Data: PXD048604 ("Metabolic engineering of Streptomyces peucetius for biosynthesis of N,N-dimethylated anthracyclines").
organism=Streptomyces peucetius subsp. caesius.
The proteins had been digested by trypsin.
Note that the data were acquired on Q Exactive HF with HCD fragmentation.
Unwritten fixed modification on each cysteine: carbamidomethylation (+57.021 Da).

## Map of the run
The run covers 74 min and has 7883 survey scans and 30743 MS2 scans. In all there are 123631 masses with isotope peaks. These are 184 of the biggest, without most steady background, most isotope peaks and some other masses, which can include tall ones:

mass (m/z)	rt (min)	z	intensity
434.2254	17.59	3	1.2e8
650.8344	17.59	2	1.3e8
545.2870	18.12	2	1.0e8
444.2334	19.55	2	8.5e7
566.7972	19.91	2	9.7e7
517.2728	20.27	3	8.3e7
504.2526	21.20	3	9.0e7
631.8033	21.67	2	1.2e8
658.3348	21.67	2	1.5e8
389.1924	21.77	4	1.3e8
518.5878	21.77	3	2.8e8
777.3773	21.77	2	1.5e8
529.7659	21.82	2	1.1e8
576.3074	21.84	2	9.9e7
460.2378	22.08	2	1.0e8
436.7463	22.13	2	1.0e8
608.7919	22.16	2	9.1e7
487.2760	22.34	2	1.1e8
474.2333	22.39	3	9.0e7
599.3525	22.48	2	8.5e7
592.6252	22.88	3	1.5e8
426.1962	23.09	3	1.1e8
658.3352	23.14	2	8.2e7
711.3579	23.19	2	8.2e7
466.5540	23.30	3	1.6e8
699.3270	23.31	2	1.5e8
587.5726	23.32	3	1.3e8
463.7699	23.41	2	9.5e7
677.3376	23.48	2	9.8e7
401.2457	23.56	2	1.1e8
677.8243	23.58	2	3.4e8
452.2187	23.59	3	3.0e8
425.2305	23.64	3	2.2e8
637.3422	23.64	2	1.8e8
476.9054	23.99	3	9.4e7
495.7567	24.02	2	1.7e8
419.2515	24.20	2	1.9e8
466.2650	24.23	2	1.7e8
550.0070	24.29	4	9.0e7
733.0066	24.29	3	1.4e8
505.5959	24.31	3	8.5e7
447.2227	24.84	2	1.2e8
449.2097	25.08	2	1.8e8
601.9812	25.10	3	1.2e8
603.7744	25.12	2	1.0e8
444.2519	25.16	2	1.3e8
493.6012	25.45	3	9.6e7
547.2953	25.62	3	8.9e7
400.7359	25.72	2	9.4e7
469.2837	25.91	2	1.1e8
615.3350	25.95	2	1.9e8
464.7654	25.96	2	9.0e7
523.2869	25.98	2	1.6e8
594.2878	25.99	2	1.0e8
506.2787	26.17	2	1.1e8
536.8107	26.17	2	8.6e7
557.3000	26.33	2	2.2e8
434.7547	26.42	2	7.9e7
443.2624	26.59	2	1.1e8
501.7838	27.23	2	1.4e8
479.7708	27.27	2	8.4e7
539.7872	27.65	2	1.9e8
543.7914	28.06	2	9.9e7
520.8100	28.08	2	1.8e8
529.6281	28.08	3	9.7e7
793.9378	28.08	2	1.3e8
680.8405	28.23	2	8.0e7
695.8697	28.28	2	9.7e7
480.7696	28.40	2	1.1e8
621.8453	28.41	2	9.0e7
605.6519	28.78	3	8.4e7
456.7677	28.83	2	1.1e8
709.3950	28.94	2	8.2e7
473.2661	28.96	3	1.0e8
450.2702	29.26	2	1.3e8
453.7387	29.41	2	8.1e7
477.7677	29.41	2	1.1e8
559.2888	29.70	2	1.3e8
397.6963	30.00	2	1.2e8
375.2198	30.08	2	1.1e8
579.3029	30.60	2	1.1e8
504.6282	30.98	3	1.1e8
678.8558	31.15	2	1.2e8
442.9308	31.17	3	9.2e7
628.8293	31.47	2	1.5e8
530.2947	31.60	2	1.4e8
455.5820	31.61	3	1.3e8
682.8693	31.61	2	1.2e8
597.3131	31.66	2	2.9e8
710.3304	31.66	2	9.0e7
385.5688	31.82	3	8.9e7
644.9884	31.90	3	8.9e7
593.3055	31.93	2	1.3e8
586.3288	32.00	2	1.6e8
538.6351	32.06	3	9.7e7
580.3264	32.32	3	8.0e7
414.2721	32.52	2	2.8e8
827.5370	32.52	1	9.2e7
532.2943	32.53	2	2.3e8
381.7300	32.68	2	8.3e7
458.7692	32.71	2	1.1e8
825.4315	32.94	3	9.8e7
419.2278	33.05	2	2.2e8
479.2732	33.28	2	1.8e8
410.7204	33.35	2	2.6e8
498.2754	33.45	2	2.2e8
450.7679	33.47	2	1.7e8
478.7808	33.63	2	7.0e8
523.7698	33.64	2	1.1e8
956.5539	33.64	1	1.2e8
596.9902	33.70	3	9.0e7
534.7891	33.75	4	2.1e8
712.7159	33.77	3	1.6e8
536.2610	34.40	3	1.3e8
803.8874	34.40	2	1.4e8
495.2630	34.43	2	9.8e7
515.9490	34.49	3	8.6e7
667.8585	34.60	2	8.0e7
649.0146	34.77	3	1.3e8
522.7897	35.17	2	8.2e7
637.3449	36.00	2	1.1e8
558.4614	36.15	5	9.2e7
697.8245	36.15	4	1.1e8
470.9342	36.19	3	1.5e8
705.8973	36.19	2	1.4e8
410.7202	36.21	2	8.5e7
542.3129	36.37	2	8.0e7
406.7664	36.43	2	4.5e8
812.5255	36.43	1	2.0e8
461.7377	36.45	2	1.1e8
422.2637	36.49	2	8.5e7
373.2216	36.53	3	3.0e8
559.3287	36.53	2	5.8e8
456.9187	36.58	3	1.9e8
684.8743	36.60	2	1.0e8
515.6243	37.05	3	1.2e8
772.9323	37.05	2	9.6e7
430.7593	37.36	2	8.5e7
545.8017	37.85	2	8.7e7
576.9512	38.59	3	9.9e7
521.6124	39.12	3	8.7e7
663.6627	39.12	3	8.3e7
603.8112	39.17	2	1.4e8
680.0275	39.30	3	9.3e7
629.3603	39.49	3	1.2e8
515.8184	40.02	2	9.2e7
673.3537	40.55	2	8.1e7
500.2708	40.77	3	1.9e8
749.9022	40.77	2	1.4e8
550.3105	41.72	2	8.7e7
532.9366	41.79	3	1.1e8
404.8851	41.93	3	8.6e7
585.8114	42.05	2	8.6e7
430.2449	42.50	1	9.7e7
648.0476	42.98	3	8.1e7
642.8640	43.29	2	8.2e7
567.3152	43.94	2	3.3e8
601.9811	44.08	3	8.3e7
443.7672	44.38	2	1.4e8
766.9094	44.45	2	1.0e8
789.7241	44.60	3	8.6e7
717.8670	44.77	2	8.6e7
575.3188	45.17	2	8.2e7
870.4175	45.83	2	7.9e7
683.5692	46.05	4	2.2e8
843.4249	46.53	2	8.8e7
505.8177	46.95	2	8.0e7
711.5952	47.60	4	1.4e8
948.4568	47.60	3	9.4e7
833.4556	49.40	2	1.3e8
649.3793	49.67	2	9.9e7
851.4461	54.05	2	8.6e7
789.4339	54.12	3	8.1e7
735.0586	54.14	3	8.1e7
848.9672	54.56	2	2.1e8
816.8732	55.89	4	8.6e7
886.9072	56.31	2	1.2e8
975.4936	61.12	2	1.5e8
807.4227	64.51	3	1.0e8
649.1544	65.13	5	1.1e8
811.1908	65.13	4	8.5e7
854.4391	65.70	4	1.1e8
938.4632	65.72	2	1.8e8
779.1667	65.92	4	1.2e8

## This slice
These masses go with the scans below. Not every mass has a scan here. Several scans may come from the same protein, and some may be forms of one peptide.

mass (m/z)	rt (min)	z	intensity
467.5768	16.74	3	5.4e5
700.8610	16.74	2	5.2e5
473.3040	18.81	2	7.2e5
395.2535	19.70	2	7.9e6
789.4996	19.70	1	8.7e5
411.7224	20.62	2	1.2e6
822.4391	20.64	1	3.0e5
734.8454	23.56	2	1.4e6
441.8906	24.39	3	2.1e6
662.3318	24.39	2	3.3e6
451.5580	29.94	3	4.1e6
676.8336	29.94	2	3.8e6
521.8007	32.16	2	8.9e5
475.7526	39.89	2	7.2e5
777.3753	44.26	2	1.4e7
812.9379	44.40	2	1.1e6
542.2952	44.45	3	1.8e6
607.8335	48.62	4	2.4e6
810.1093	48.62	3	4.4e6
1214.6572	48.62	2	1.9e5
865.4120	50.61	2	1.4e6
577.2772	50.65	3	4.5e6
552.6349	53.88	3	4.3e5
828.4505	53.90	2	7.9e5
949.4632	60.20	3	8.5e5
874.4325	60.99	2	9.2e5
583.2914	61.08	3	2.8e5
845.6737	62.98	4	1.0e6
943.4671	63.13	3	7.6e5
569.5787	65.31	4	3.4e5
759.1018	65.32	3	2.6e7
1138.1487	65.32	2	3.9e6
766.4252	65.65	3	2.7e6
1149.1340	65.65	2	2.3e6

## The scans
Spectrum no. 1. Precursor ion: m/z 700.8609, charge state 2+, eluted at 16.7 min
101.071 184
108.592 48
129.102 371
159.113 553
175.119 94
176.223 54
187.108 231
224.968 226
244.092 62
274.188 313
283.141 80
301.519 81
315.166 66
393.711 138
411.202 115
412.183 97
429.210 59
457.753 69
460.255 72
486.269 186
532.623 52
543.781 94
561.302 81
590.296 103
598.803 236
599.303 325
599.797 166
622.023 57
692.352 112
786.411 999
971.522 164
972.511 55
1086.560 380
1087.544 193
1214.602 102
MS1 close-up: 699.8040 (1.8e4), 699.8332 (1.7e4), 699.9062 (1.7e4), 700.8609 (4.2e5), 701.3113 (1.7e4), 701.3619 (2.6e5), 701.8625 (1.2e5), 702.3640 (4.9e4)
Top candidate: SVQDGKPQTGEVR
Conf.: very high, 99%
Next best: nothing close
Assigned peaks: 175.119 -> y1, 274.188 -> y2, 460.255 -> y4, 561.302 -> y5, 786.411 -> y7, 393.711 -> y7²⁺, 457.753 -> y8²⁺, 971.522 -> y9, 486.269 -> y9²⁺, 1086.560 -> y10, 543.781 -> y10²⁺, 1214.602 -> y11, 187.108 -> b2, 315.166 -> b3, 598.803 -> y11-H2O²⁺, 599.303 -> y11-NH3²⁺, 412.183 -> b4-H2O, 159.113 -> a2, 692.352 -> precursor-NH3²⁺, 244.092 -> internal QD, 429.210 -> internal QDGK, 101.071 -> immonium Q

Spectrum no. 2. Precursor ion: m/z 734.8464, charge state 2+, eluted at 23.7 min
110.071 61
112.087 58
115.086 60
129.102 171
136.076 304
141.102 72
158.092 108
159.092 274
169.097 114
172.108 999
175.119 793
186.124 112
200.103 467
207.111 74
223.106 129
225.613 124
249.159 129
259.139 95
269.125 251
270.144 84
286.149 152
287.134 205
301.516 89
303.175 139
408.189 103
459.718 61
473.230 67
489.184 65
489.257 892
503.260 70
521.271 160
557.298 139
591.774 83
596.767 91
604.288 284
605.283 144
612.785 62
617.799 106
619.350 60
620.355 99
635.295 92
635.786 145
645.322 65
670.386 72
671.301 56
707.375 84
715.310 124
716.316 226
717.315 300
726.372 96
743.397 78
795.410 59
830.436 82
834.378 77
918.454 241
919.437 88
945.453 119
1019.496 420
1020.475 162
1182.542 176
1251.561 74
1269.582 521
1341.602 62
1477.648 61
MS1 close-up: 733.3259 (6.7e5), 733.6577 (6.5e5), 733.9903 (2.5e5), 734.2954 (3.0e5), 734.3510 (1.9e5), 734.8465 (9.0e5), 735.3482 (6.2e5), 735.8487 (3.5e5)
Top candidate: unassigned

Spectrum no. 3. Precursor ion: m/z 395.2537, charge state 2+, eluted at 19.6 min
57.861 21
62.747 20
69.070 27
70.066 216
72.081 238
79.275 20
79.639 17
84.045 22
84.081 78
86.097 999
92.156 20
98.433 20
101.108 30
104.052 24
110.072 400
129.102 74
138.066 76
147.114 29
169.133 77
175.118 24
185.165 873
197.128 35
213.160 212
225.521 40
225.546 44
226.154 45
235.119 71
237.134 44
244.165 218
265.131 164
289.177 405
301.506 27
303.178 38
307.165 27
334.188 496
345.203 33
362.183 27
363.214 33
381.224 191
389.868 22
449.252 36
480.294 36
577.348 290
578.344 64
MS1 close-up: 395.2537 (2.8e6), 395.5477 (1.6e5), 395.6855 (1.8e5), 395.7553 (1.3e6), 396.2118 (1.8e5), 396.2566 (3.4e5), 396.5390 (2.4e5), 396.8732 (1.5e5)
Top candidate: IVPVHPK
Conf.: very high, 99%
Next best: nothing close
Protein: CoA-binding protein (OGH68_04990, A0ABY6I1M4)
Assigned peaks: 147.114 -> y1, 244.165 -> y2, 381.224 -> y3, 480.294 -> y4, 577.348 -> y5, 289.177 -> y5²⁺, 213.160 -> b2, 129.102 -> y1-H2O, 226.154 -> y2-H2O, 363.214 -> y3-H2O, 185.165 -> a2, 169.133 -> internal VP-CO, 197.128 -> internal VP, 235.119 -> internal HP, 237.134 -> internal VH, 334.188 -> internal PVH, 70.066 -> immonium P, 72.081 -> immonium V, 84.081 -> immonium K-NH3, 86.097 -> immonium L/I, 101.108 -> immonium K, 110.072 -> immonium H

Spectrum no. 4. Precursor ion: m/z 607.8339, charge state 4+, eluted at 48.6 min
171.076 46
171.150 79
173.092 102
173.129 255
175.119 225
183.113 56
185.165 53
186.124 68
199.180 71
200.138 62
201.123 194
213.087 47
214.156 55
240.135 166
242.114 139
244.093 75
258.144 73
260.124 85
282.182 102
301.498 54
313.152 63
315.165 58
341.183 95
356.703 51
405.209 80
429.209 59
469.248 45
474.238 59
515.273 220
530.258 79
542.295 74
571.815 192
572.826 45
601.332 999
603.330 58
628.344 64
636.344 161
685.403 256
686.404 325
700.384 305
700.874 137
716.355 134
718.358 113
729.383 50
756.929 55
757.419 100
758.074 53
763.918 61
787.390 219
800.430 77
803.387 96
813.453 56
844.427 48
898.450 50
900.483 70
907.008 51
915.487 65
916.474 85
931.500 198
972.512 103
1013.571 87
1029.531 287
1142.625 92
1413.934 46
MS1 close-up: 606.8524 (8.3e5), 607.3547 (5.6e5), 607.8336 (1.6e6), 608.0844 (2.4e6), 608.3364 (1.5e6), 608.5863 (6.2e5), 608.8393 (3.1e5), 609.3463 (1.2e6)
Top candidate: SATASAKGELLGSLLGGKADPVTER
Conf.: very high, 99%
Next best: nothing close
Assigned peaks: 175.119 -> y1, 405.209 -> y3, 601.332 -> y5, 716.355 -> y6, 787.390 -> y7, 915.487 -> y8, 972.512 -> y9, 1029.531 -> y10, 1142.625 -> y11, 571.815 -> y11²⁺, 628.344 -> y12²⁺, 756.929 -> y15²⁺, 813.453 -> y16²⁺, 260.124 -> b3, 803.387 -> b9, 916.474 -> b10, 515.273 -> b11²⁺, 700.384 -> b15²⁺, 757.419 -> b17²⁺, 242.114 -> b3-H2O, 313.152 -> b4-H2O, 898.450 -> b10-H2O, 603.330 -> precursor-H2O⁴⁺, 173.092 -> internal AT, 173.129 -> internal SL-CO, 183.113 -> internal SL-H2O, 186.124 -> internal KG, 200.138 -> internal AK, 201.123 -> internal SL, 213.087 -> internal DP, 240.135 -> internal LGS-H2O, 258.144 -> internal LGS, 315.165 -> internal KGE

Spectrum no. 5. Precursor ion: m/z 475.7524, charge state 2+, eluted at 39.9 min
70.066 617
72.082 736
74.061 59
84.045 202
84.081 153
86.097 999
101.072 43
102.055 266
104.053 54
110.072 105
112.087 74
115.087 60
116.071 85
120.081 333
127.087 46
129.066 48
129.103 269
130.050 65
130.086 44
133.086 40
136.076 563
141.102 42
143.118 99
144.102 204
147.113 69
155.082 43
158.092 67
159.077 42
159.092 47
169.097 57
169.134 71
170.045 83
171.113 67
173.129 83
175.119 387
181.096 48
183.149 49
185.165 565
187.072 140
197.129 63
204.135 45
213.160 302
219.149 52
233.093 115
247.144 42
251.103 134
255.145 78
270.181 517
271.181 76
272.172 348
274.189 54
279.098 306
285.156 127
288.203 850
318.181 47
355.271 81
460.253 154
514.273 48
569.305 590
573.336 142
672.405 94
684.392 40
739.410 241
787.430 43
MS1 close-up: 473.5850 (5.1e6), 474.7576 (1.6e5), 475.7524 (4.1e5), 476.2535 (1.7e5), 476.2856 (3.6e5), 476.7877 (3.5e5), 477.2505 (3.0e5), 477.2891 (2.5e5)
Top candidate: YDVIGDIR
Conf.: very high, 99%
Next best: nothing close
Assigned peaks: 175.119 -> y1, 288.203 -> y2, 460.253 -> y4, 573.336 -> y5, 672.405 -> y6, 787.430 -> y7, 279.098 -> b2, 158.092 -> y1-NH3, 251.103 -> a2, 270.181 -> internal VIG, 72.082 -> immonium V, 86.097 -> immonium L/I, 112.087 -> immonium R-NH3, 136.076 -> immonium Y

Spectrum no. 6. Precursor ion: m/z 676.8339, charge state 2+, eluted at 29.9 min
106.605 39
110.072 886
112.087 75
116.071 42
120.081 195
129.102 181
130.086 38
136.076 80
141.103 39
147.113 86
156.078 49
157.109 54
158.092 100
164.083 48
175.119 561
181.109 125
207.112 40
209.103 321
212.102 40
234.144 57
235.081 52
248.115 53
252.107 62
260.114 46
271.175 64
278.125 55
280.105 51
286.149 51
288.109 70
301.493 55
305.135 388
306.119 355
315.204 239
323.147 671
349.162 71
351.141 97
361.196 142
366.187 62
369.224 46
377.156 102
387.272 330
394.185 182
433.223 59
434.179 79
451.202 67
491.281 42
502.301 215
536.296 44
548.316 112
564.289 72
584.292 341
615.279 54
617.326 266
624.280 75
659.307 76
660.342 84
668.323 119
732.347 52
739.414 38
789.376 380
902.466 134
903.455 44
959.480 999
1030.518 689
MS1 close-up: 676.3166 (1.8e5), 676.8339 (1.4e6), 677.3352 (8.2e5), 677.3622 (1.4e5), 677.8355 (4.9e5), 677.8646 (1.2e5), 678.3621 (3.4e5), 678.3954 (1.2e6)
Top candidate: ANHAGLGDDDVLR
Conf.: very high, 99%
Next best: nothing close
Assigned peaks: 175.119 -> y1, 387.272 -> y3, 502.301 -> y4, 617.326 -> y5, 732.347 -> y6, 789.376 -> y7, 902.466 -> y8, 959.480 -> y9, 1030.518 -> y10, 584.292 -> y11²⁺, 323.147 -> b3, 394.185 -> b4, 451.202 -> b5, 564.289 -> b6, 157.109 -> y1-H2O, 271.175 -> y2-NH3, 305.135 -> b3-H2O, 306.119 -> b3-NH3, 377.156 -> b4-NH3, 434.179 -> b5-NH3, 158.092 -> a2, 366.187 -> a4, 536.296 -> a6, 668.323 -> precursor-NH3²⁺, 181.109 -> internal HA-CO, 209.103 -> internal HA, 252.107 -> internal NH, 110.072 -> immonium H, 112.087 -> immonium R-NH3

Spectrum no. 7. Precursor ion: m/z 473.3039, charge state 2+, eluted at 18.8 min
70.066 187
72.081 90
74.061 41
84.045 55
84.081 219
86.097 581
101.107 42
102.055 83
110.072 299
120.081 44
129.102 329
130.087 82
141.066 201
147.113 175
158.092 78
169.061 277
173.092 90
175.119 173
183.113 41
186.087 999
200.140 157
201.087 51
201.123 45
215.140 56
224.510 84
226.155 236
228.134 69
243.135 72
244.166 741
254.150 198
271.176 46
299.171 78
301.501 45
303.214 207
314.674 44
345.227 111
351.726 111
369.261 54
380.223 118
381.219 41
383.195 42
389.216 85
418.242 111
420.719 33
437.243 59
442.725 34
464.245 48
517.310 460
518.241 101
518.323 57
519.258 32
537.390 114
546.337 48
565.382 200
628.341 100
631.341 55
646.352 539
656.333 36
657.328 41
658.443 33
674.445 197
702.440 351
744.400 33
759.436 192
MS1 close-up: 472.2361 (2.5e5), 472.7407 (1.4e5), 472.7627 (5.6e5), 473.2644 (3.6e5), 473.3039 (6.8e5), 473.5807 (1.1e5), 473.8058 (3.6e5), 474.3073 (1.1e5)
Compared with scan 3, the neutral mass is about 156.10 Da heavier. The peaks in common include scan 3's y1 and y2. Shifted by that mass: that scan's b2 to 369.261 (b3 here).
Top candidate: RIVPVHPK
Conf.: very high, 98%
Next best: nothing close
Protein: CoA-binding protein (OGH68_04990, A0ABY6I1M4)
Assigned peaks: 147.113 -> y1, 244.166 -> y2, 369.261 -> b3, 565.382 -> b5, 702.440 -> b6, 351.726 -> b6²⁺, 129.102 -> y1-H2O, 130.087 -> y1-NH3, 226.155 -> y2-H2O, 537.390 -> a5, 674.445 -> a6, 70.066 -> immonium P, 72.081 -> immonium V, 84.081 -> immonium K-NH3, 86.097 -> immonium L/I, 101.107 -> immonium K, 110.072 -> immonium H

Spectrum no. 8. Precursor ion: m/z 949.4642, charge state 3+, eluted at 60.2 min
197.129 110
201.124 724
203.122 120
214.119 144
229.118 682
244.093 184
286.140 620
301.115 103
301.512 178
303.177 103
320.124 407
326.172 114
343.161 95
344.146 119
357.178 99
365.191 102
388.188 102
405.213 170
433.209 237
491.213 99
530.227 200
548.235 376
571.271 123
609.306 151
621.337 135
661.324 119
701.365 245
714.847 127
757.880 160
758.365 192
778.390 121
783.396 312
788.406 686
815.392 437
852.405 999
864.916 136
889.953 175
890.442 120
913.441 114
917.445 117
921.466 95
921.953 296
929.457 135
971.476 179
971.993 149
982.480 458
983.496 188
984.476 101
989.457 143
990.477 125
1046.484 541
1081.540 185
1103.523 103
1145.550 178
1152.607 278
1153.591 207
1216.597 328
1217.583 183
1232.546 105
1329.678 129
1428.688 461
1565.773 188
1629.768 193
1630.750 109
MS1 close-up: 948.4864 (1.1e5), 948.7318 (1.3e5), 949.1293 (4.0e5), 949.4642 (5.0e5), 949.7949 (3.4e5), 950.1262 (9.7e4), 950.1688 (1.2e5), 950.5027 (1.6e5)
Top candidate: DLGFDLDQVNVN[Deamidated]GGAIAVGHPFGM[Oxidation]TGAR isolated at M+1
Conf.: high, 90%
Next best: nothing close
Assigned peaks: 303.177 -> y3, 852.405 -> y8, 989.457 -> y9, 1046.484 -> y10, 1145.550 -> y11, 1329.678 -> y13, 757.880 -> y16²⁺, 815.392 -> y17²⁺, 864.916 -> y18²⁺, 921.953 -> y19²⁺, 971.476 -> y20²⁺, 229.118 -> b2, 286.140 -> b3, 433.209 -> b4, 548.235 -> b5, 661.324 -> b6, 1216.597 -> b11, 1629.768 -> b16, 788.406 -> y8-CH4SO, 982.480 -> y10-CH4SO, 1565.773 -> y17-CH4SO, 783.396 -> y17-CH4SO²⁺, 889.953 -> y19-CH4SO²⁺, 913.441 -> y19-NH3²⁺, 530.227 -> b5-H2O, 201.124 -> a2, 405.213 -> a4, 214.119 -> internal VN, 244.093 -> internal DQ, 301.115 -> internal N[Deamidated]GGA, 320.124 -> internal GFD, 343.161 -> internal DQV, 344.146 -> internal DLD, 357.178 -> internal LDQ, 365.191 -> internal AVGH, 491.213 -> internal FDLD

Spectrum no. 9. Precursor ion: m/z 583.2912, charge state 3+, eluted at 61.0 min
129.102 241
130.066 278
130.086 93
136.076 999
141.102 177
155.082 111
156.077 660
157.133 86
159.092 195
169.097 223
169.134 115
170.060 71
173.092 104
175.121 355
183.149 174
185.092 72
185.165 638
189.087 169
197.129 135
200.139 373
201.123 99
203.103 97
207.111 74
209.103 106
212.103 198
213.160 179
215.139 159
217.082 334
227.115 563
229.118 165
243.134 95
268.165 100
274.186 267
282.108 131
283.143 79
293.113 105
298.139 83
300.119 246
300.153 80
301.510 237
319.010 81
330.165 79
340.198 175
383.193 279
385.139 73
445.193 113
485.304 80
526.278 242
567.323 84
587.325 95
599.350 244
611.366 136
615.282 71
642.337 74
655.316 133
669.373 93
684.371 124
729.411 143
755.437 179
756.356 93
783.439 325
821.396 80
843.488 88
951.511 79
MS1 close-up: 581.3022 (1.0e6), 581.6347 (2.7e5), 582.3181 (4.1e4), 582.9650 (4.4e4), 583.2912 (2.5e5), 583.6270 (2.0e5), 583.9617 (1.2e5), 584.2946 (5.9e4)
Top candidate: IVSEIDAYTTEWLAH
Conf.: very high, 99%
Next best: nothing close
Assigned peaks: 156.077 -> y1, 227.115 -> y2, 340.198 -> y3, 526.278 -> y4, 655.316 -> y5, 213.160 -> b2, 209.103 -> y2-H2O, 185.165 -> a2, 300.153 -> internal IDA, 330.165 -> internal SEI, 445.193 -> internal SEID, 136.076 -> immonium Y, 159.092 -> immonium W

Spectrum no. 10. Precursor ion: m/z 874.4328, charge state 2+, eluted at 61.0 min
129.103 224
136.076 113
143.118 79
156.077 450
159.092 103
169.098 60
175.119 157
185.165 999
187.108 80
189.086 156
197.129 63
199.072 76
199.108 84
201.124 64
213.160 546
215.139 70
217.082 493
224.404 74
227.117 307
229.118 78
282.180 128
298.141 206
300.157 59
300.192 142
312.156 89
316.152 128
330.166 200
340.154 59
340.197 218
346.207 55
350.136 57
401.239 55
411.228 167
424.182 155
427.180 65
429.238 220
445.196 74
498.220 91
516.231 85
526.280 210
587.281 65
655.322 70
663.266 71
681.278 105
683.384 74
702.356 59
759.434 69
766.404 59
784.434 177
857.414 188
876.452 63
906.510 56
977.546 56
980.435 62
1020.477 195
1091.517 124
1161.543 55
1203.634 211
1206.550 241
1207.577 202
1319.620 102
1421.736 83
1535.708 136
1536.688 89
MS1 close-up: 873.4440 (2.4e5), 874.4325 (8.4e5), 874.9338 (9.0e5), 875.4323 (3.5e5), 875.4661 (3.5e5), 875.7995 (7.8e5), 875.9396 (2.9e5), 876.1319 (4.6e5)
Same neutral mass as scan 9, at another charge and at about the same time. Recurring here: scan 9's b2, y1, y2, y3, y4 and y5.
Top candidate: IVSEIDAYTTEWLAH
Conf.: very high, 99%
Next best: nothing close
Assigned peaks: 156.077 -> y1, 227.117 -> y2, 340.197 -> y3, 526.280 -> y4, 655.322 -> y5, 857.414 -> y7, 1020.477 -> y8, 1091.517 -> y9, 1206.550 -> y10, 1319.620 -> y11, 1535.708 -> y13, 213.160 -> b2, 300.192 -> b3, 429.238 -> b4, 282.180 -> b3-H2O, 411.228 -> b4-H2O, 185.165 -> a2, 401.239 -> a4, 169.098 -> internal VS-H2O, 187.108 -> internal VS, 189.086 -> internal SE-CO, 199.072 -> internal SE-H2O, 201.124 -> internal ID-CO, 217.082 -> internal SE, 229.118 -> internal ID, 298.141 -> internal VSE-H2O, 300.157 -> internal IDA, 312.156 -> internal SEI-H2O, 316.152 -> internal VSE, 330.166 -> internal SEI, 350.136 -> internal DAY, 445.196 -> internal SEID, 136.076 -> immonium Y, 159.092 -> immonium W

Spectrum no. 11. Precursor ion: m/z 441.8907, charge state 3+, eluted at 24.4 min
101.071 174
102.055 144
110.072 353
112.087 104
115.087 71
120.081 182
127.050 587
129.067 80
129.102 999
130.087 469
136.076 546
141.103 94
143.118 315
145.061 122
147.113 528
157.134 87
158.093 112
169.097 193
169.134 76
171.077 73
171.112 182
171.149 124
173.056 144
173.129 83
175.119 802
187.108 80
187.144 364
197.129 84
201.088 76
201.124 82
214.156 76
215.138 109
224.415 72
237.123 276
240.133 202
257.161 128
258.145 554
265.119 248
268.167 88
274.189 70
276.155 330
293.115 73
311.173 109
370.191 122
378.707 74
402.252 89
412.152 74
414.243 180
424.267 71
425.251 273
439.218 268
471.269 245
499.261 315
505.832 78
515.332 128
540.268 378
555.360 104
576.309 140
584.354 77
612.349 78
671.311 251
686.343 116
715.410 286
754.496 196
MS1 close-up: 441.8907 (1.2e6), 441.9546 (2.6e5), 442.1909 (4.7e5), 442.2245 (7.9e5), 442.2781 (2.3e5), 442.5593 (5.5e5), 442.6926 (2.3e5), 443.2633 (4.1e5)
Top candidate: GDVRENLTYEK
Conf.: very high, 99%
Next best: nothing close
Assigned peaks: 147.113 -> y1, 276.155 -> y2, 439.218 -> y3, 540.268 -> y4, 576.309 -> y9²⁺, 173.056 -> b2, 671.311 -> b6, 129.102 -> y1-H2O, 130.087 -> y1-NH3, 258.145 -> y2-H2O, 145.061 -> a2, 499.261 -> internal VREN, 102.055 -> immonium E, 112.087 -> immonium R-NH3, 136.076 -> immonium Y

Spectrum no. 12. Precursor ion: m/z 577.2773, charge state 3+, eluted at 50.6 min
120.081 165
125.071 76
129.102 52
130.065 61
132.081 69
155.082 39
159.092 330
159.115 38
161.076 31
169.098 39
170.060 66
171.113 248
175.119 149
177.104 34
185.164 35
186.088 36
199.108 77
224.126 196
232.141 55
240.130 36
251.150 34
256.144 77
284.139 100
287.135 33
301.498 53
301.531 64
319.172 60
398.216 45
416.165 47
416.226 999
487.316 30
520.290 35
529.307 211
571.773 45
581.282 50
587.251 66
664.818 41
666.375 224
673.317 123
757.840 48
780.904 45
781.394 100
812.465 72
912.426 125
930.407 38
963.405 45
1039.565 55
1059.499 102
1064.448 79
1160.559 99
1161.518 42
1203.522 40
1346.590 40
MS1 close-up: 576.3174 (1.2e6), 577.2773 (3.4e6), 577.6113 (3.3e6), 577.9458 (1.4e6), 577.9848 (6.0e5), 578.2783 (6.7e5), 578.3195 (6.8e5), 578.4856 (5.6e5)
Top candidate: TPWGQTFMDHLPSGR
Conf.: very high, 99%
Next best: nothing close
Assigned peaks: 175.119 -> y1, 232.141 -> y2, 319.172 -> y3, 416.226 -> y4, 529.307 -> y5, 666.375 -> y6, 781.394 -> y7, 912.426 -> y8, 1059.499 -> y9, 1160.559 -> y10, 673.317 -> y12²⁺, 199.108 -> b2, 1064.448 -> b9, 398.216 -> y4-H2O, 571.773 -> y10-H2O²⁺, 664.818 -> y12-NH3²⁺, 757.840 -> y13-NH3²⁺, 171.113 -> a2, 186.088 -> internal GQ, 251.150 -> internal HL, 256.144 -> internal PW-CO, 284.139 -> internal PW, 287.135 -> internal GQT, 120.081 -> immonium F, 159.092 -> immonium W

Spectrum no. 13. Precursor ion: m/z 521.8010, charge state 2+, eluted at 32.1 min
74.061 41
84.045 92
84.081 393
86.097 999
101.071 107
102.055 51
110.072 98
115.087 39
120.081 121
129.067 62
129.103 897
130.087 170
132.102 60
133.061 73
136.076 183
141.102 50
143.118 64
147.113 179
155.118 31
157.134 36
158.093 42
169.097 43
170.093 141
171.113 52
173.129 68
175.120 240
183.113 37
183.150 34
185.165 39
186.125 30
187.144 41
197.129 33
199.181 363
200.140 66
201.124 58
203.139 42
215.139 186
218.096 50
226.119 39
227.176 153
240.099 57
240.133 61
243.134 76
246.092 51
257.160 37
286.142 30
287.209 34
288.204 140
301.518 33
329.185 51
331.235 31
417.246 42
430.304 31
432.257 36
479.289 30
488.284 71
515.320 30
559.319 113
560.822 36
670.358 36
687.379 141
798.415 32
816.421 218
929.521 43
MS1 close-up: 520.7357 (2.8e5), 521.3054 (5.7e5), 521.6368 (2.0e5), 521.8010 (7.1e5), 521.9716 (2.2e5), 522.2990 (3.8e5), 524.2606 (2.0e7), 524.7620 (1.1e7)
Top candidate: ILEQAAEIR
Conf.: very high, 99%
Next best: nothing close
Protein: Asparagine synthase-related protein (OGH68_17260, A0ABY6ILA5)
Assigned peaks: 175.120 -> y1, 288.204 -> y2, 417.246 -> y3, 488.284 -> y4, 559.319 -> y5, 687.379 -> y6, 816.421 -> y7, 227.176 -> b2, 158.093 -> y1-NH3, 670.358 -> y6-NH3, 798.415 -> y7-H2O, 199.181 -> a2, 84.045 -> immonium E-H2O, 86.097 -> immonium L/I, 101.071 -> immonium Q, 102.055 -> immonium E

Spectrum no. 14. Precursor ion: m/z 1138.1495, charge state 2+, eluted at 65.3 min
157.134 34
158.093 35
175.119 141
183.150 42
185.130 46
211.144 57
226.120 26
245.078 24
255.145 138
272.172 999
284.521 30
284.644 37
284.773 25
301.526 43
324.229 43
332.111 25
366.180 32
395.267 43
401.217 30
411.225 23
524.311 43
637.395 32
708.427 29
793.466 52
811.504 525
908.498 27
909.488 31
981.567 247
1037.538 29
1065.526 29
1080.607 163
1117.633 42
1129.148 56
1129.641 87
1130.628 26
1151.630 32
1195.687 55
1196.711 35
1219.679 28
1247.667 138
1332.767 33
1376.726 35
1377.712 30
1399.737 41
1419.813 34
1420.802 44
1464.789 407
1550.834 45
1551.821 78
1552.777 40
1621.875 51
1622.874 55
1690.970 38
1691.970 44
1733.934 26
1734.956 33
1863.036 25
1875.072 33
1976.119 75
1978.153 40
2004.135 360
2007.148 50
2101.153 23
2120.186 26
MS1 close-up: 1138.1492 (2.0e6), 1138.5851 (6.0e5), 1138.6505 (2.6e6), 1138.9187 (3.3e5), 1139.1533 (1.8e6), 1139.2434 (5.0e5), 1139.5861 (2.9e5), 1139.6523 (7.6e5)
Top candidate: LAEPLLAMSIRPGDALLLEPR
Conf.: very high, 99%
Next best: nothing close
Assigned peaks: 175.119 -> y1, 272.172 -> y2, 401.217 -> y3, 811.504 -> y7, 1080.607 -> y10, 981.567 -> y18²⁺, 185.130 -> b2, 411.225 -> b4, 524.311 -> b5, 637.395 -> b6, 708.427 -> b7, 1195.687 -> b11, 1464.789 -> b14, 1875.072 -> b18, 2004.135 -> b19, 2101.153 -> b20, 158.093 -> y1-NH3, 255.145 -> y2-NH3, 1219.679 -> y11-NH3, 1332.767 -> y12-NH3, 1419.813 -> y13-NH3, 1550.834 -> y14-NH3, 1621.875 -> y15-NH3, 1734.956 -> y16-NH3, 908.498 -> b9-H2O, 157.134 -> a2, 1976.119 -> a19, 1129.148 -> precursor-H2O²⁺, 1129.641 -> precursor-NH3²⁺, 183.150 -> internal PL-CO, 211.144 -> internal PL, 324.229 -> internal PLL, 395.267 -> internal PLLA, 1622.874 -> y15-NH3 isotope

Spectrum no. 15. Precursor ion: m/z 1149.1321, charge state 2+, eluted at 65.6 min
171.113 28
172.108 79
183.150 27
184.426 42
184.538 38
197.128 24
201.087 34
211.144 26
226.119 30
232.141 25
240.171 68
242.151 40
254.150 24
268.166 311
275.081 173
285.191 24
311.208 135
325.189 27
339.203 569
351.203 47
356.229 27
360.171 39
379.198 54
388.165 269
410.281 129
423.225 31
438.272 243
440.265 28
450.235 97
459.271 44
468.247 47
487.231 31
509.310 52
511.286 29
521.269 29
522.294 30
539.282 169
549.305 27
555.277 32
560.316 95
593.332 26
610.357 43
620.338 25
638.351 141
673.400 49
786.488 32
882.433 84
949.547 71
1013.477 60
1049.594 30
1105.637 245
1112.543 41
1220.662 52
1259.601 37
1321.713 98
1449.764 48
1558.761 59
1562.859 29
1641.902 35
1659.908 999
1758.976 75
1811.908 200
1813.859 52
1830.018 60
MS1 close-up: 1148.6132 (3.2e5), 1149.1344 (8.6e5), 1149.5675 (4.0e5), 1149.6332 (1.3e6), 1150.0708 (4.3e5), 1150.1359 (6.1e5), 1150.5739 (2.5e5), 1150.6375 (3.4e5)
Top candidate: AEPGLAVPLQTDGVYLITGGLGR
Conf.: very high, 99%
Next best: nothing close
Assigned peaks: 232.141 -> y2, 459.271 -> y5, 560.316 -> y6, 673.400 -> y7, 786.488 -> y8, 949.547 -> y9, 1105.637 -> y11, 1220.662 -> y12, 1321.713 -> y13, 1449.764 -> y14, 1562.859 -> y15, 1659.908 -> y16, 1758.976 -> y17, 1830.018 -> y18, 201.087 -> b2, 468.247 -> b5, 539.282 -> b6, 638.351 -> b7, 1641.902 -> y16-H2O, 450.235 -> b5-H2O, 521.269 -> b6-H2O, 620.338 -> b7-H2O, 511.286 -> a6, 610.357 -> a7, 171.113 -> internal GL, 183.150 -> internal PL-CO, 197.128 -> internal VP, 211.144 -> internal PL, 242.151 -> internal LQ, 268.166 -> internal PGL, 339.203 -> internal PLQ, 438.272 -> internal VPLQ, 555.277 -> internal PLQTD

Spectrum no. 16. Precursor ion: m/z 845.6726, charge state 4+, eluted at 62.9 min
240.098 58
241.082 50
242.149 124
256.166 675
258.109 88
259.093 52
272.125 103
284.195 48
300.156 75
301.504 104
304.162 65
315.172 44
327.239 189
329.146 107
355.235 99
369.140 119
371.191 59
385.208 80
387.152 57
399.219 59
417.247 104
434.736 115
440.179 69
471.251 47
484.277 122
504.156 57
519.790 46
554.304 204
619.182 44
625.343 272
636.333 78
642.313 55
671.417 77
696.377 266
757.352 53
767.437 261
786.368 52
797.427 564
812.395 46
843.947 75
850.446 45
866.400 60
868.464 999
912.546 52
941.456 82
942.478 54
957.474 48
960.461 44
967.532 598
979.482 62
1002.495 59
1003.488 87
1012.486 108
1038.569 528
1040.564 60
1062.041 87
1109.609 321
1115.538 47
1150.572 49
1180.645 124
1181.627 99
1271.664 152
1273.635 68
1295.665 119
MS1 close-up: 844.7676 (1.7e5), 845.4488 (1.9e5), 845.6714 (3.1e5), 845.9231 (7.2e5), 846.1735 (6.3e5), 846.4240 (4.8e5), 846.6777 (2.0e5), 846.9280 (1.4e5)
Top candidate: LAAVEEQAEALSKQLDDDSADAAAVATAAHLER
Conf.: very high, 99%
Next best: nothing close
Assigned peaks: 304.162 -> y2, 417.247 -> y3, 554.304 -> y4, 625.343 -> y5, 696.377 -> y6, 797.427 -> y7, 399.219 -> y7²⁺, 868.464 -> y8, 434.736 -> y8²⁺, 967.532 -> y9, 1038.569 -> y10, 519.790 -> y10²⁺, 1109.609 -> y11, 1180.645 -> y12, 1295.665 -> y13, 256.166 -> b3, 355.235 -> b4, 484.277 -> b5, 941.456 -> b9, 1012.486 -> b10, 850.446 -> y8-H2O, 327.239 -> a4, 240.098 -> internal EQ-H2O, 241.082 -> internal EE-H2O, 242.149 -> internal QL, 258.109 -> internal EQ, 259.093 -> internal EE, 272.125 -> internal AEA, 300.156 -> internal AVE, 329.146 -> internal EQA, 369.140 -> internal EEQ-H2O, 371.191 -> internal AAVE, 385.208 -> internal AEAL, 387.152 -> internal EEQ

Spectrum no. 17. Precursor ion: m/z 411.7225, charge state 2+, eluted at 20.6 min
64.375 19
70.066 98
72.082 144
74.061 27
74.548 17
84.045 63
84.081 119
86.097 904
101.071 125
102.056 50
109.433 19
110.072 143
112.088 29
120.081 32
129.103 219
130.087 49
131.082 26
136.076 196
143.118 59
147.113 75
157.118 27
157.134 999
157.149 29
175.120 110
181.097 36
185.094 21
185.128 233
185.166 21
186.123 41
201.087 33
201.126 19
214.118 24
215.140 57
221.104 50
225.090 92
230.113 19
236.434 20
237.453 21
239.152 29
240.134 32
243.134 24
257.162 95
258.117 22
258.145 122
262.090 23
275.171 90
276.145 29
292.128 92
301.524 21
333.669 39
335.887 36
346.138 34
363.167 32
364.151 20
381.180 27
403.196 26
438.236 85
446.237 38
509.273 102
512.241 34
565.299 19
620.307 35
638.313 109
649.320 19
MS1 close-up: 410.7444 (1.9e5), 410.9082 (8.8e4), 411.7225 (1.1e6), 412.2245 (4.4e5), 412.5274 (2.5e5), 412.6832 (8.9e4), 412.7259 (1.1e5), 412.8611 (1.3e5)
Top candidate: ALEAYQK
Conf.: very high, 99%
Next best: nothing close
Protein: 23S rRNA (Guanosine(2251)-2'-O)-methyltransferase RlmB (rlmB, A0ABY6IAR7)
Assigned peaks: 147.113 -> y1, 275.171 -> y2, 438.236 -> y3, 509.273 -> y4, 638.313 -> y5, 185.128 -> b2, 129.103 -> y1-H2O, 130.087 -> y1-NH3, 257.162 -> y2-H2O, 258.145 -> y2-NH3, 620.307 -> y5-H2O, 157.134 -> a2, 201.087 -> internal EA, 215.140 -> internal LE-CO, 243.134 -> internal LE, 292.128 -> internal YQ, 346.138 -> internal EAY-H2O, 363.167 -> internal AYQ, 364.151 -> internal EAY, 84.045 -> immonium E-H2O, 84.081 -> immonium K-NH3, 86.097 -> immonium L/I, 101.071 -> immonium Q, 102.056 -> immonium E, 136.076 -> immonium Y

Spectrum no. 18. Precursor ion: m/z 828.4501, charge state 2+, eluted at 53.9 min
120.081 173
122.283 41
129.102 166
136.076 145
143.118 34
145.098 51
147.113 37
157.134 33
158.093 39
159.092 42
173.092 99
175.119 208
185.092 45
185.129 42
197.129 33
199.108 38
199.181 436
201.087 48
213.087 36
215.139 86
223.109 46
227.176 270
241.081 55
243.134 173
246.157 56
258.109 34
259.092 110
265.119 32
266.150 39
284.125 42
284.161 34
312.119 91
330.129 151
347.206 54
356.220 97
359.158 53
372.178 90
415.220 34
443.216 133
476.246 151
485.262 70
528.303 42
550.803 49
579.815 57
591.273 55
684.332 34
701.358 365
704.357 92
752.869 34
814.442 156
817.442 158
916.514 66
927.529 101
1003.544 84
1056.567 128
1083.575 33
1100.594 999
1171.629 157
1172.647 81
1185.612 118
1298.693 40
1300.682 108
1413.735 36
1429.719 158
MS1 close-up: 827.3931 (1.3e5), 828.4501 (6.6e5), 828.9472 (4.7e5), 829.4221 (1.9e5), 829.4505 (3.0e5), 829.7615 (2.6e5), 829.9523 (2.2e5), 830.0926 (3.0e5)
Top candidate: IIEEAPSVLLDEATR
Conf.: very high, 99%
Next best: nothing close
Protein: biotin carboxylase (OGH68_12650, A0ABY6IJZ7)
Assigned peaks: 175.119 -> y1, 347.206 -> y3, 476.246 -> y4, 591.273 -> y5, 704.357 -> y6, 817.442 -> y7, 916.514 -> y8, 1003.544 -> y9, 1100.594 -> y10, 550.803 -> y10²⁺, 1171.629 -> y11, 1300.682 -> y12, 1429.719 -> y13, 227.176 -> b2, 356.220 -> b3, 485.262 -> b4, 158.093 -> y1-NH3, 1083.575 -> y10-NH3, 199.181 -> a2, 145.098 -> internal AT-CO, 173.092 -> internal AT, 185.092 -> internal PS, 201.087 -> internal EA, 215.139 -> internal IE-CO, 241.081 -> internal EE-H2O, 243.134 -> internal IE, 259.092 -> internal EE, 266.150 -> internal PSV-H2O, 284.161 -> internal PSV, 312.119 -> internal EEA-H2O, 330.129 -> internal EEA, 372.178 -> internal IEE, 443.216 -> internal IEEA

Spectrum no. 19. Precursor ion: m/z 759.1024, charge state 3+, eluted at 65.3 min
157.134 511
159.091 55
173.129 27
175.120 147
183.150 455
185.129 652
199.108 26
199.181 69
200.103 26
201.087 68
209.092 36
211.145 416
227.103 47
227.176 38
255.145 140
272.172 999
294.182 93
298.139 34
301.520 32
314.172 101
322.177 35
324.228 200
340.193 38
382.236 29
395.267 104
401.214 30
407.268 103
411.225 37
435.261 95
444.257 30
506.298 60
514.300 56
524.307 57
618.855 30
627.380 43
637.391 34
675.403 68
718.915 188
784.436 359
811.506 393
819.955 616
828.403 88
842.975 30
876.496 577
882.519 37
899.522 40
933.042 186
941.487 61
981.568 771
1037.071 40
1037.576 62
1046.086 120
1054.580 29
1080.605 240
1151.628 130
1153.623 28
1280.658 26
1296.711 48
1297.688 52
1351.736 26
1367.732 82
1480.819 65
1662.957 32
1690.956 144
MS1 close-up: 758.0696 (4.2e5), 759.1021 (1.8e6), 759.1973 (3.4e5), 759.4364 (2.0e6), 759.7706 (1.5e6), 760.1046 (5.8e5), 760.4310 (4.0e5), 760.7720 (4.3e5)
The same neutral mass as scan 14, at another charge and at about the same time. Recurring here: that scan's b5, b6, y1, y2, y3, y7, y10 and y18²⁺.
Top candidate: LAEPLLAMSIRPGDALLLEPR
Conf.: very high, 99%
Next best: nothing close
Assigned peaks: 175.120 -> y1, 272.172 -> y2, 401.214 -> y3, 514.300 -> y4, 627.380 -> y5, 811.506 -> y7, 1080.605 -> y10, 618.855 -> y11²⁺, 675.403 -> y12²⁺, 718.915 -> y13²⁺, 784.436 -> y14²⁺, 819.955 -> y15²⁺, 876.496 -> y16²⁺, 933.042 -> y17²⁺, 981.568 -> y18²⁺, 1046.086 -> y19²⁺, 185.129 -> b2, 314.172 -> b3, 411.225 -> b4, 524.307 -> b5, 637.391 -> b6, 255.145 -> y2-NH3, 1037.576 -> y19-NH3²⁺, 506.298 -> b5-H2O, 157.134 -> a2, 183.150 -> internal PL-CO, 199.108 -> internal EP-CO, 199.181 -> internal LL-CO, 201.087 -> internal AE, 209.092 -> internal EP-H2O, 211.145 -> internal PL, 227.103 -> internal EP, 227.176 -> internal LL, 298.139 -> internal AEP, 324.228 -> internal PLL, 395.267 -> internal PLLA

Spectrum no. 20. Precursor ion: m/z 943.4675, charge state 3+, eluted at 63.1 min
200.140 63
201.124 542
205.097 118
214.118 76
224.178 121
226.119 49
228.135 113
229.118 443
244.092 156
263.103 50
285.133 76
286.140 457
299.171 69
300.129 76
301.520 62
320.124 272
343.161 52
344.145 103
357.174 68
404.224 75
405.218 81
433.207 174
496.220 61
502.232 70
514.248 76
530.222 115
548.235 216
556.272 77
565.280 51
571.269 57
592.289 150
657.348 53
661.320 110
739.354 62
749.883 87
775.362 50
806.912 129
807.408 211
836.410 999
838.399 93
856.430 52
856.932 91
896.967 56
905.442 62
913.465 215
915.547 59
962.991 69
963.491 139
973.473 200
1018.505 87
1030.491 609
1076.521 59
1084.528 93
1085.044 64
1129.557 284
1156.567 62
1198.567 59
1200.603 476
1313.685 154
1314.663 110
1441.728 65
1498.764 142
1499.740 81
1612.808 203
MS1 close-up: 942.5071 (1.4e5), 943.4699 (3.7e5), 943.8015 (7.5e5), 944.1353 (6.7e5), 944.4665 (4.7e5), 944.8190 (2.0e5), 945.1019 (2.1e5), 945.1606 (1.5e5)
Top candidate: DLGFDLDQVNVNGGAIAVGHPFGMTGAR
Conf.: very high, 99%
Next best: nothing close
Assigned peaks: 404.224 -> y4, 592.289 -> y6, 739.354 -> y7, 836.410 -> y8, 973.473 -> y9, 1030.491 -> y10, 1129.557 -> y11, 565.280 -> y11²⁺, 1200.603 -> y12, 1313.685 -> y13, 657.348 -> y13²⁺, 1441.728 -> y15, 1498.764 -> y16, 749.883 -> y16²⁺, 1612.808 -> y17, 806.912 -> y17²⁺, 856.430 -> y18²⁺, 913.465 -> y19²⁺, 962.991 -> y20²⁺, 1084.528 -> y22²⁺, 229.118 -> b2, 286.140 -> b3, 433.207 -> b4, 548.235 -> b5, 661.320 -> b6, 556.272 -> y11-H2O²⁺, 1018.505 -> y21-NH3²⁺, 530.222 -> b5-H2O, 1198.567 -> b11-H2O, 201.124 -> a2, 200.140 -> internal QV-CO, 205.097 -> internal GF, 214.118 -> internal VN, 228.135 -> internal QV, 244.092 -> internal DQ, 263.103 -> internal FD, 299.171 -> internal GGAI, 300.129 -> internal NGGA, 320.124 -> internal GFD, 343.161 -> internal DQV, 344.145 -> internal DLD, 357.174 -> internal LDQ, 807.408 -> y17²⁺ isotope, 856.932 -> y18²⁺ isotope, 963.491 -> y20²⁺ isotope

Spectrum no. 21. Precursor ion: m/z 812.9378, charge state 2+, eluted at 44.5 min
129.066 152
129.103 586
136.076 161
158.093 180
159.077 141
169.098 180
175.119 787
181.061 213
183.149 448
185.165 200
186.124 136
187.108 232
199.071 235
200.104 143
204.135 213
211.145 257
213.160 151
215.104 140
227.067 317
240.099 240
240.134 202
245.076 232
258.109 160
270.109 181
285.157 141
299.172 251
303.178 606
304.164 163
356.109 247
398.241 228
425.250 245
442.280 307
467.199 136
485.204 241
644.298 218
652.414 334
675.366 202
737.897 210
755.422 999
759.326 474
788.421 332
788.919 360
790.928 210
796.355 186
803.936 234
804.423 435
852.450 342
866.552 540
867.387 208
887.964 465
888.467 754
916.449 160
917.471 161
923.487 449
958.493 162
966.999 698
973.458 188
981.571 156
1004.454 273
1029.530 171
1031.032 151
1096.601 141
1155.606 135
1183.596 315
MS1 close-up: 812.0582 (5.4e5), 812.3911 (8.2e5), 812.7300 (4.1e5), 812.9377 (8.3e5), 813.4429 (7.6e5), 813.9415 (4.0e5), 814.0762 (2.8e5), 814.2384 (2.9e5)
Top candidate: DVASRDDLTPLPLGR
Conf.: very high, 99%
Next best: nothing close
Protein: Sugar phosphate isomerase/epimerase (OGH68_12450, A0ABY6I5U6)
Assigned peaks: 175.119 -> y1, 442.280 -> y4, 652.414 -> y6, 866.552 -> y8, 981.571 -> y9, 1096.601 -> y10, 755.422 -> y14²⁺, 215.104 -> b2, 644.298 -> b6, 759.326 -> b7, 973.458 -> b9, 1183.596 -> b11, 158.093 -> y1-NH3, 425.250 -> y4-NH3, 187.108 -> a2, 1155.606 -> a11, 803.936 -> precursor-H2O²⁺, 804.423 -> precursor-NH3²⁺

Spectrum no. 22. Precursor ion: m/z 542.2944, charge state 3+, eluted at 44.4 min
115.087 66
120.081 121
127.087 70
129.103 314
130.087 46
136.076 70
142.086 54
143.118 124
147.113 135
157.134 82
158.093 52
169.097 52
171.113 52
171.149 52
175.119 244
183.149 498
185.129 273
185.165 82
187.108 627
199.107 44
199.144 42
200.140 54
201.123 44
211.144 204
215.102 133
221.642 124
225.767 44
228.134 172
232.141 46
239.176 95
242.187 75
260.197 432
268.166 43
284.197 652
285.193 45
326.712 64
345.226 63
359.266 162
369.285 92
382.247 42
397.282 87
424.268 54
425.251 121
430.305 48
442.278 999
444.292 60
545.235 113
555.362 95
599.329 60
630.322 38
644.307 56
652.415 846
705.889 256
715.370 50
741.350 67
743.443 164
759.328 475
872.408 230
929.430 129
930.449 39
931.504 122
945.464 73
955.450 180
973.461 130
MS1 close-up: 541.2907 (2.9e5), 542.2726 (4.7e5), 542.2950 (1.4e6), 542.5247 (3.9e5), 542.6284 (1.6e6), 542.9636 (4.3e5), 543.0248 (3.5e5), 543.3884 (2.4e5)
The same neutral mass as scan 21, at another charge and at about the same time. The peaks in common include that scan's b2, b6, b7, b9, y1, y4 and y6.
Top candidate: DVASRDDLTPLPLGR
Conf.: very high, 99%
Next best: nothing close
Protein: Sugar phosphate isomerase/epimerase (OGH68_12450, A0ABY6I5U6)
Assigned peaks: 175.119 -> y1, 232.141 -> y2, 345.226 -> y3, 442.278 -> y4, 221.642 -> y4²⁺, 555.362 -> y5, 652.415 -> y6, 326.712 -> y6²⁺, 705.889 -> y13²⁺, 215.102 -> b2, 644.307 -> b6, 759.328 -> b7, 872.408 -> b8, 973.461 -> b9, 158.093 -> y1-NH3, 424.268 -> y4-H2O, 425.251 -> y4-NH3, 955.450 -> b9-H2O, 187.108 -> a2, 945.464 -> a9, 143.118 -> internal VA-CO, 171.113 -> internal VA, 183.149 -> internal PL-CO, 199.107 -> internal TP, 211.144 -> internal PL, 268.166 -> internal PLG

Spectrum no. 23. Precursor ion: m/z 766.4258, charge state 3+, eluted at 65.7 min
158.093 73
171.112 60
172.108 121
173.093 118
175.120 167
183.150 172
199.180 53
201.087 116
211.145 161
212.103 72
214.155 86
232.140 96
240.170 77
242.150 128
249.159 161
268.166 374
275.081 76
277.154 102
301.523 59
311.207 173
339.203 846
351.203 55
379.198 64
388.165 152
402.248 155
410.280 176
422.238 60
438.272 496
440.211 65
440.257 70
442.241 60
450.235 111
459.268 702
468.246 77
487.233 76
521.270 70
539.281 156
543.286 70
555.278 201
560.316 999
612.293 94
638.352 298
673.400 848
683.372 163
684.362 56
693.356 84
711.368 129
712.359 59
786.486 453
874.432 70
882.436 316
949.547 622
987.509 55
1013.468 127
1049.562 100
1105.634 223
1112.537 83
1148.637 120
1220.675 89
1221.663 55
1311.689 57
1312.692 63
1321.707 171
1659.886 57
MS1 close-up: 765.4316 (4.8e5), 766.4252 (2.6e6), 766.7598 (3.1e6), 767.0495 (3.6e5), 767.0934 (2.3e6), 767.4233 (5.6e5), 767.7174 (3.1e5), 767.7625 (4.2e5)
Same neutral mass as scan 15, at another charge and at about the same time. The peaks in common include scan 15's y6, y7, y8, y9, y11, y12, y13 and y16.
Top candidate: AEPGLAVPLQTDGVYLITGGLGR
Conf.: very high, 99%
Next best: nothing close
Assigned peaks: 175.120 -> y1, 232.140 -> y2, 402.248 -> y4, 459.268 -> y5, 560.316 -> y6, 673.400 -> y7, 786.486 -> y8, 949.547 -> y9, 1105.634 -> y11, 1220.675 -> y12, 1321.707 -> y13, 1659.886 -> y16, 201.087 -> b2, 468.246 -> b5, 539.281 -> b6, 638.352 -> b7, 158.093 -> y1-NH3, 442.241 -> y5-NH3, 543.286 -> y6-NH3, 450.235 -> b5-H2O, 521.270 -> b6-H2O, 173.093 -> a2, 171.112 -> internal GL, 183.150 -> internal PL-CO, 211.145 -> internal PL, 214.155 -> internal LQ-CO, 242.150 -> internal LQ, 249.159 -> internal YL-CO, 268.166 -> internal PGL, 277.154 -> internal YL, 339.203 -> internal PLQ, 438.272 -> internal VPLQ, 555.278 -> internal PLQTD

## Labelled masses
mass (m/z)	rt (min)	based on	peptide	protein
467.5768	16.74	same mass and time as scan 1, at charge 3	SVQDGKPQTGEVR	-
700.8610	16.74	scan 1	SVQDGKPQTGEVR	-
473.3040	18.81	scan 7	RIVPVHPK	CoA-binding protein (A0ABY6I1M4)
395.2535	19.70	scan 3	IVPVHPK	CoA-binding protein (A0ABY6I1M4)
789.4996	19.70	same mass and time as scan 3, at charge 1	IVPVHPK	CoA-binding protein (A0ABY6I1M4)
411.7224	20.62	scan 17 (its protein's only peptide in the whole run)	ALEAYQK	rlmB (rests on one peptide)
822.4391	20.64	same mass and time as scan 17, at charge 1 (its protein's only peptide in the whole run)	ALEAYQK	rlmB (rests on one peptide)
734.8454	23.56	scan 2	unlabelled	-
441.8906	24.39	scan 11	GDVRENLTYEK	-
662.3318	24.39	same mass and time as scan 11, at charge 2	GDVRENLTYEK	-
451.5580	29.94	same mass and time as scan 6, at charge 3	ANHAGLGDDDVLR	-
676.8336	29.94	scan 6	ANHAGLGDDDVLR	-
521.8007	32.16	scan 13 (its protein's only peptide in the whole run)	ILEQAAEIR	Asparagine synthase-related protein (A0ABY6ILA5) (rests on one peptide)
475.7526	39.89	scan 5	YDVIGDIR	-
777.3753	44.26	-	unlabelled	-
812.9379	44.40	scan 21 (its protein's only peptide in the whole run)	DVASRDDLTPLPLGR	Sugar phosphate isomerase/epimerase (A0ABY6I5U6) (rests on one peptide)
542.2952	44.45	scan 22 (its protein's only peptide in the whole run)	DVASRDDLTPLPLGR	Sugar phosphate isomerase/epimerase (A0ABY6I5U6) (rests on one peptide)
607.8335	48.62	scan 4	SATASAKGELLGSLLGGKADPVTER	-
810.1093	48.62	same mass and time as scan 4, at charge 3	SATASAKGELLGSLLGGKADPVTER	-
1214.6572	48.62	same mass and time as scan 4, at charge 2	SATASAKGELLGSLLGGKADPVTER	-
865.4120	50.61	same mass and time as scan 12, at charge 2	TPWGQTFMDHLPSGR	-
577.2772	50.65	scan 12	TPWGQTFMDHLPSGR	-
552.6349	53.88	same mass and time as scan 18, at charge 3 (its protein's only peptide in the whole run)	IIEEAPSVLLDEATR	biotin carboxylase (A0ABY6IJZ7) (rests on one peptide)
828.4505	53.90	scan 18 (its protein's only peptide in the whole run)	IIEEAPSVLLDEATR	biotin carboxylase (A0ABY6IJZ7) (rests on one peptide)
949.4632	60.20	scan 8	DLGFDLDQVNVN[Deamidated]GGAIAVGHPFGM[Oxidation]TGAR isolated at M+1	-
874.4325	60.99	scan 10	IVSEIDAYTTEWLAH	-
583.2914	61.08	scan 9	IVSEIDAYTTEWLAH	-
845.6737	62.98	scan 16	LAAVEEQAEALSKQLDDDSADAAAVATAAHLER	-
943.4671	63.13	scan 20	DLGFDLDQVNVNGGAIAVGHPFGMTGAR	-
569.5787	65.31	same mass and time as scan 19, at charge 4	LAEPLLAMSIRPGDALLLEPR	-
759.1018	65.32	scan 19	LAEPLLAMSIRPGDALLLEPR	-
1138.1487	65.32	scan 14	LAEPLLAMSIRPGDALLLEPR	-
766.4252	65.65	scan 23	AEPGLAVPLQTDGVYLITGGLGR	-
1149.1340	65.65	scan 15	AEPGLAVPLQTDGVYLITGGLGR	-

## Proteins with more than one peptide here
- Scans 3 and 7: 2 peptides of CoA-binding protein (OGH68_04990, A0ABY6I1M4). These scans cover residues 45-52 of its 135 residues.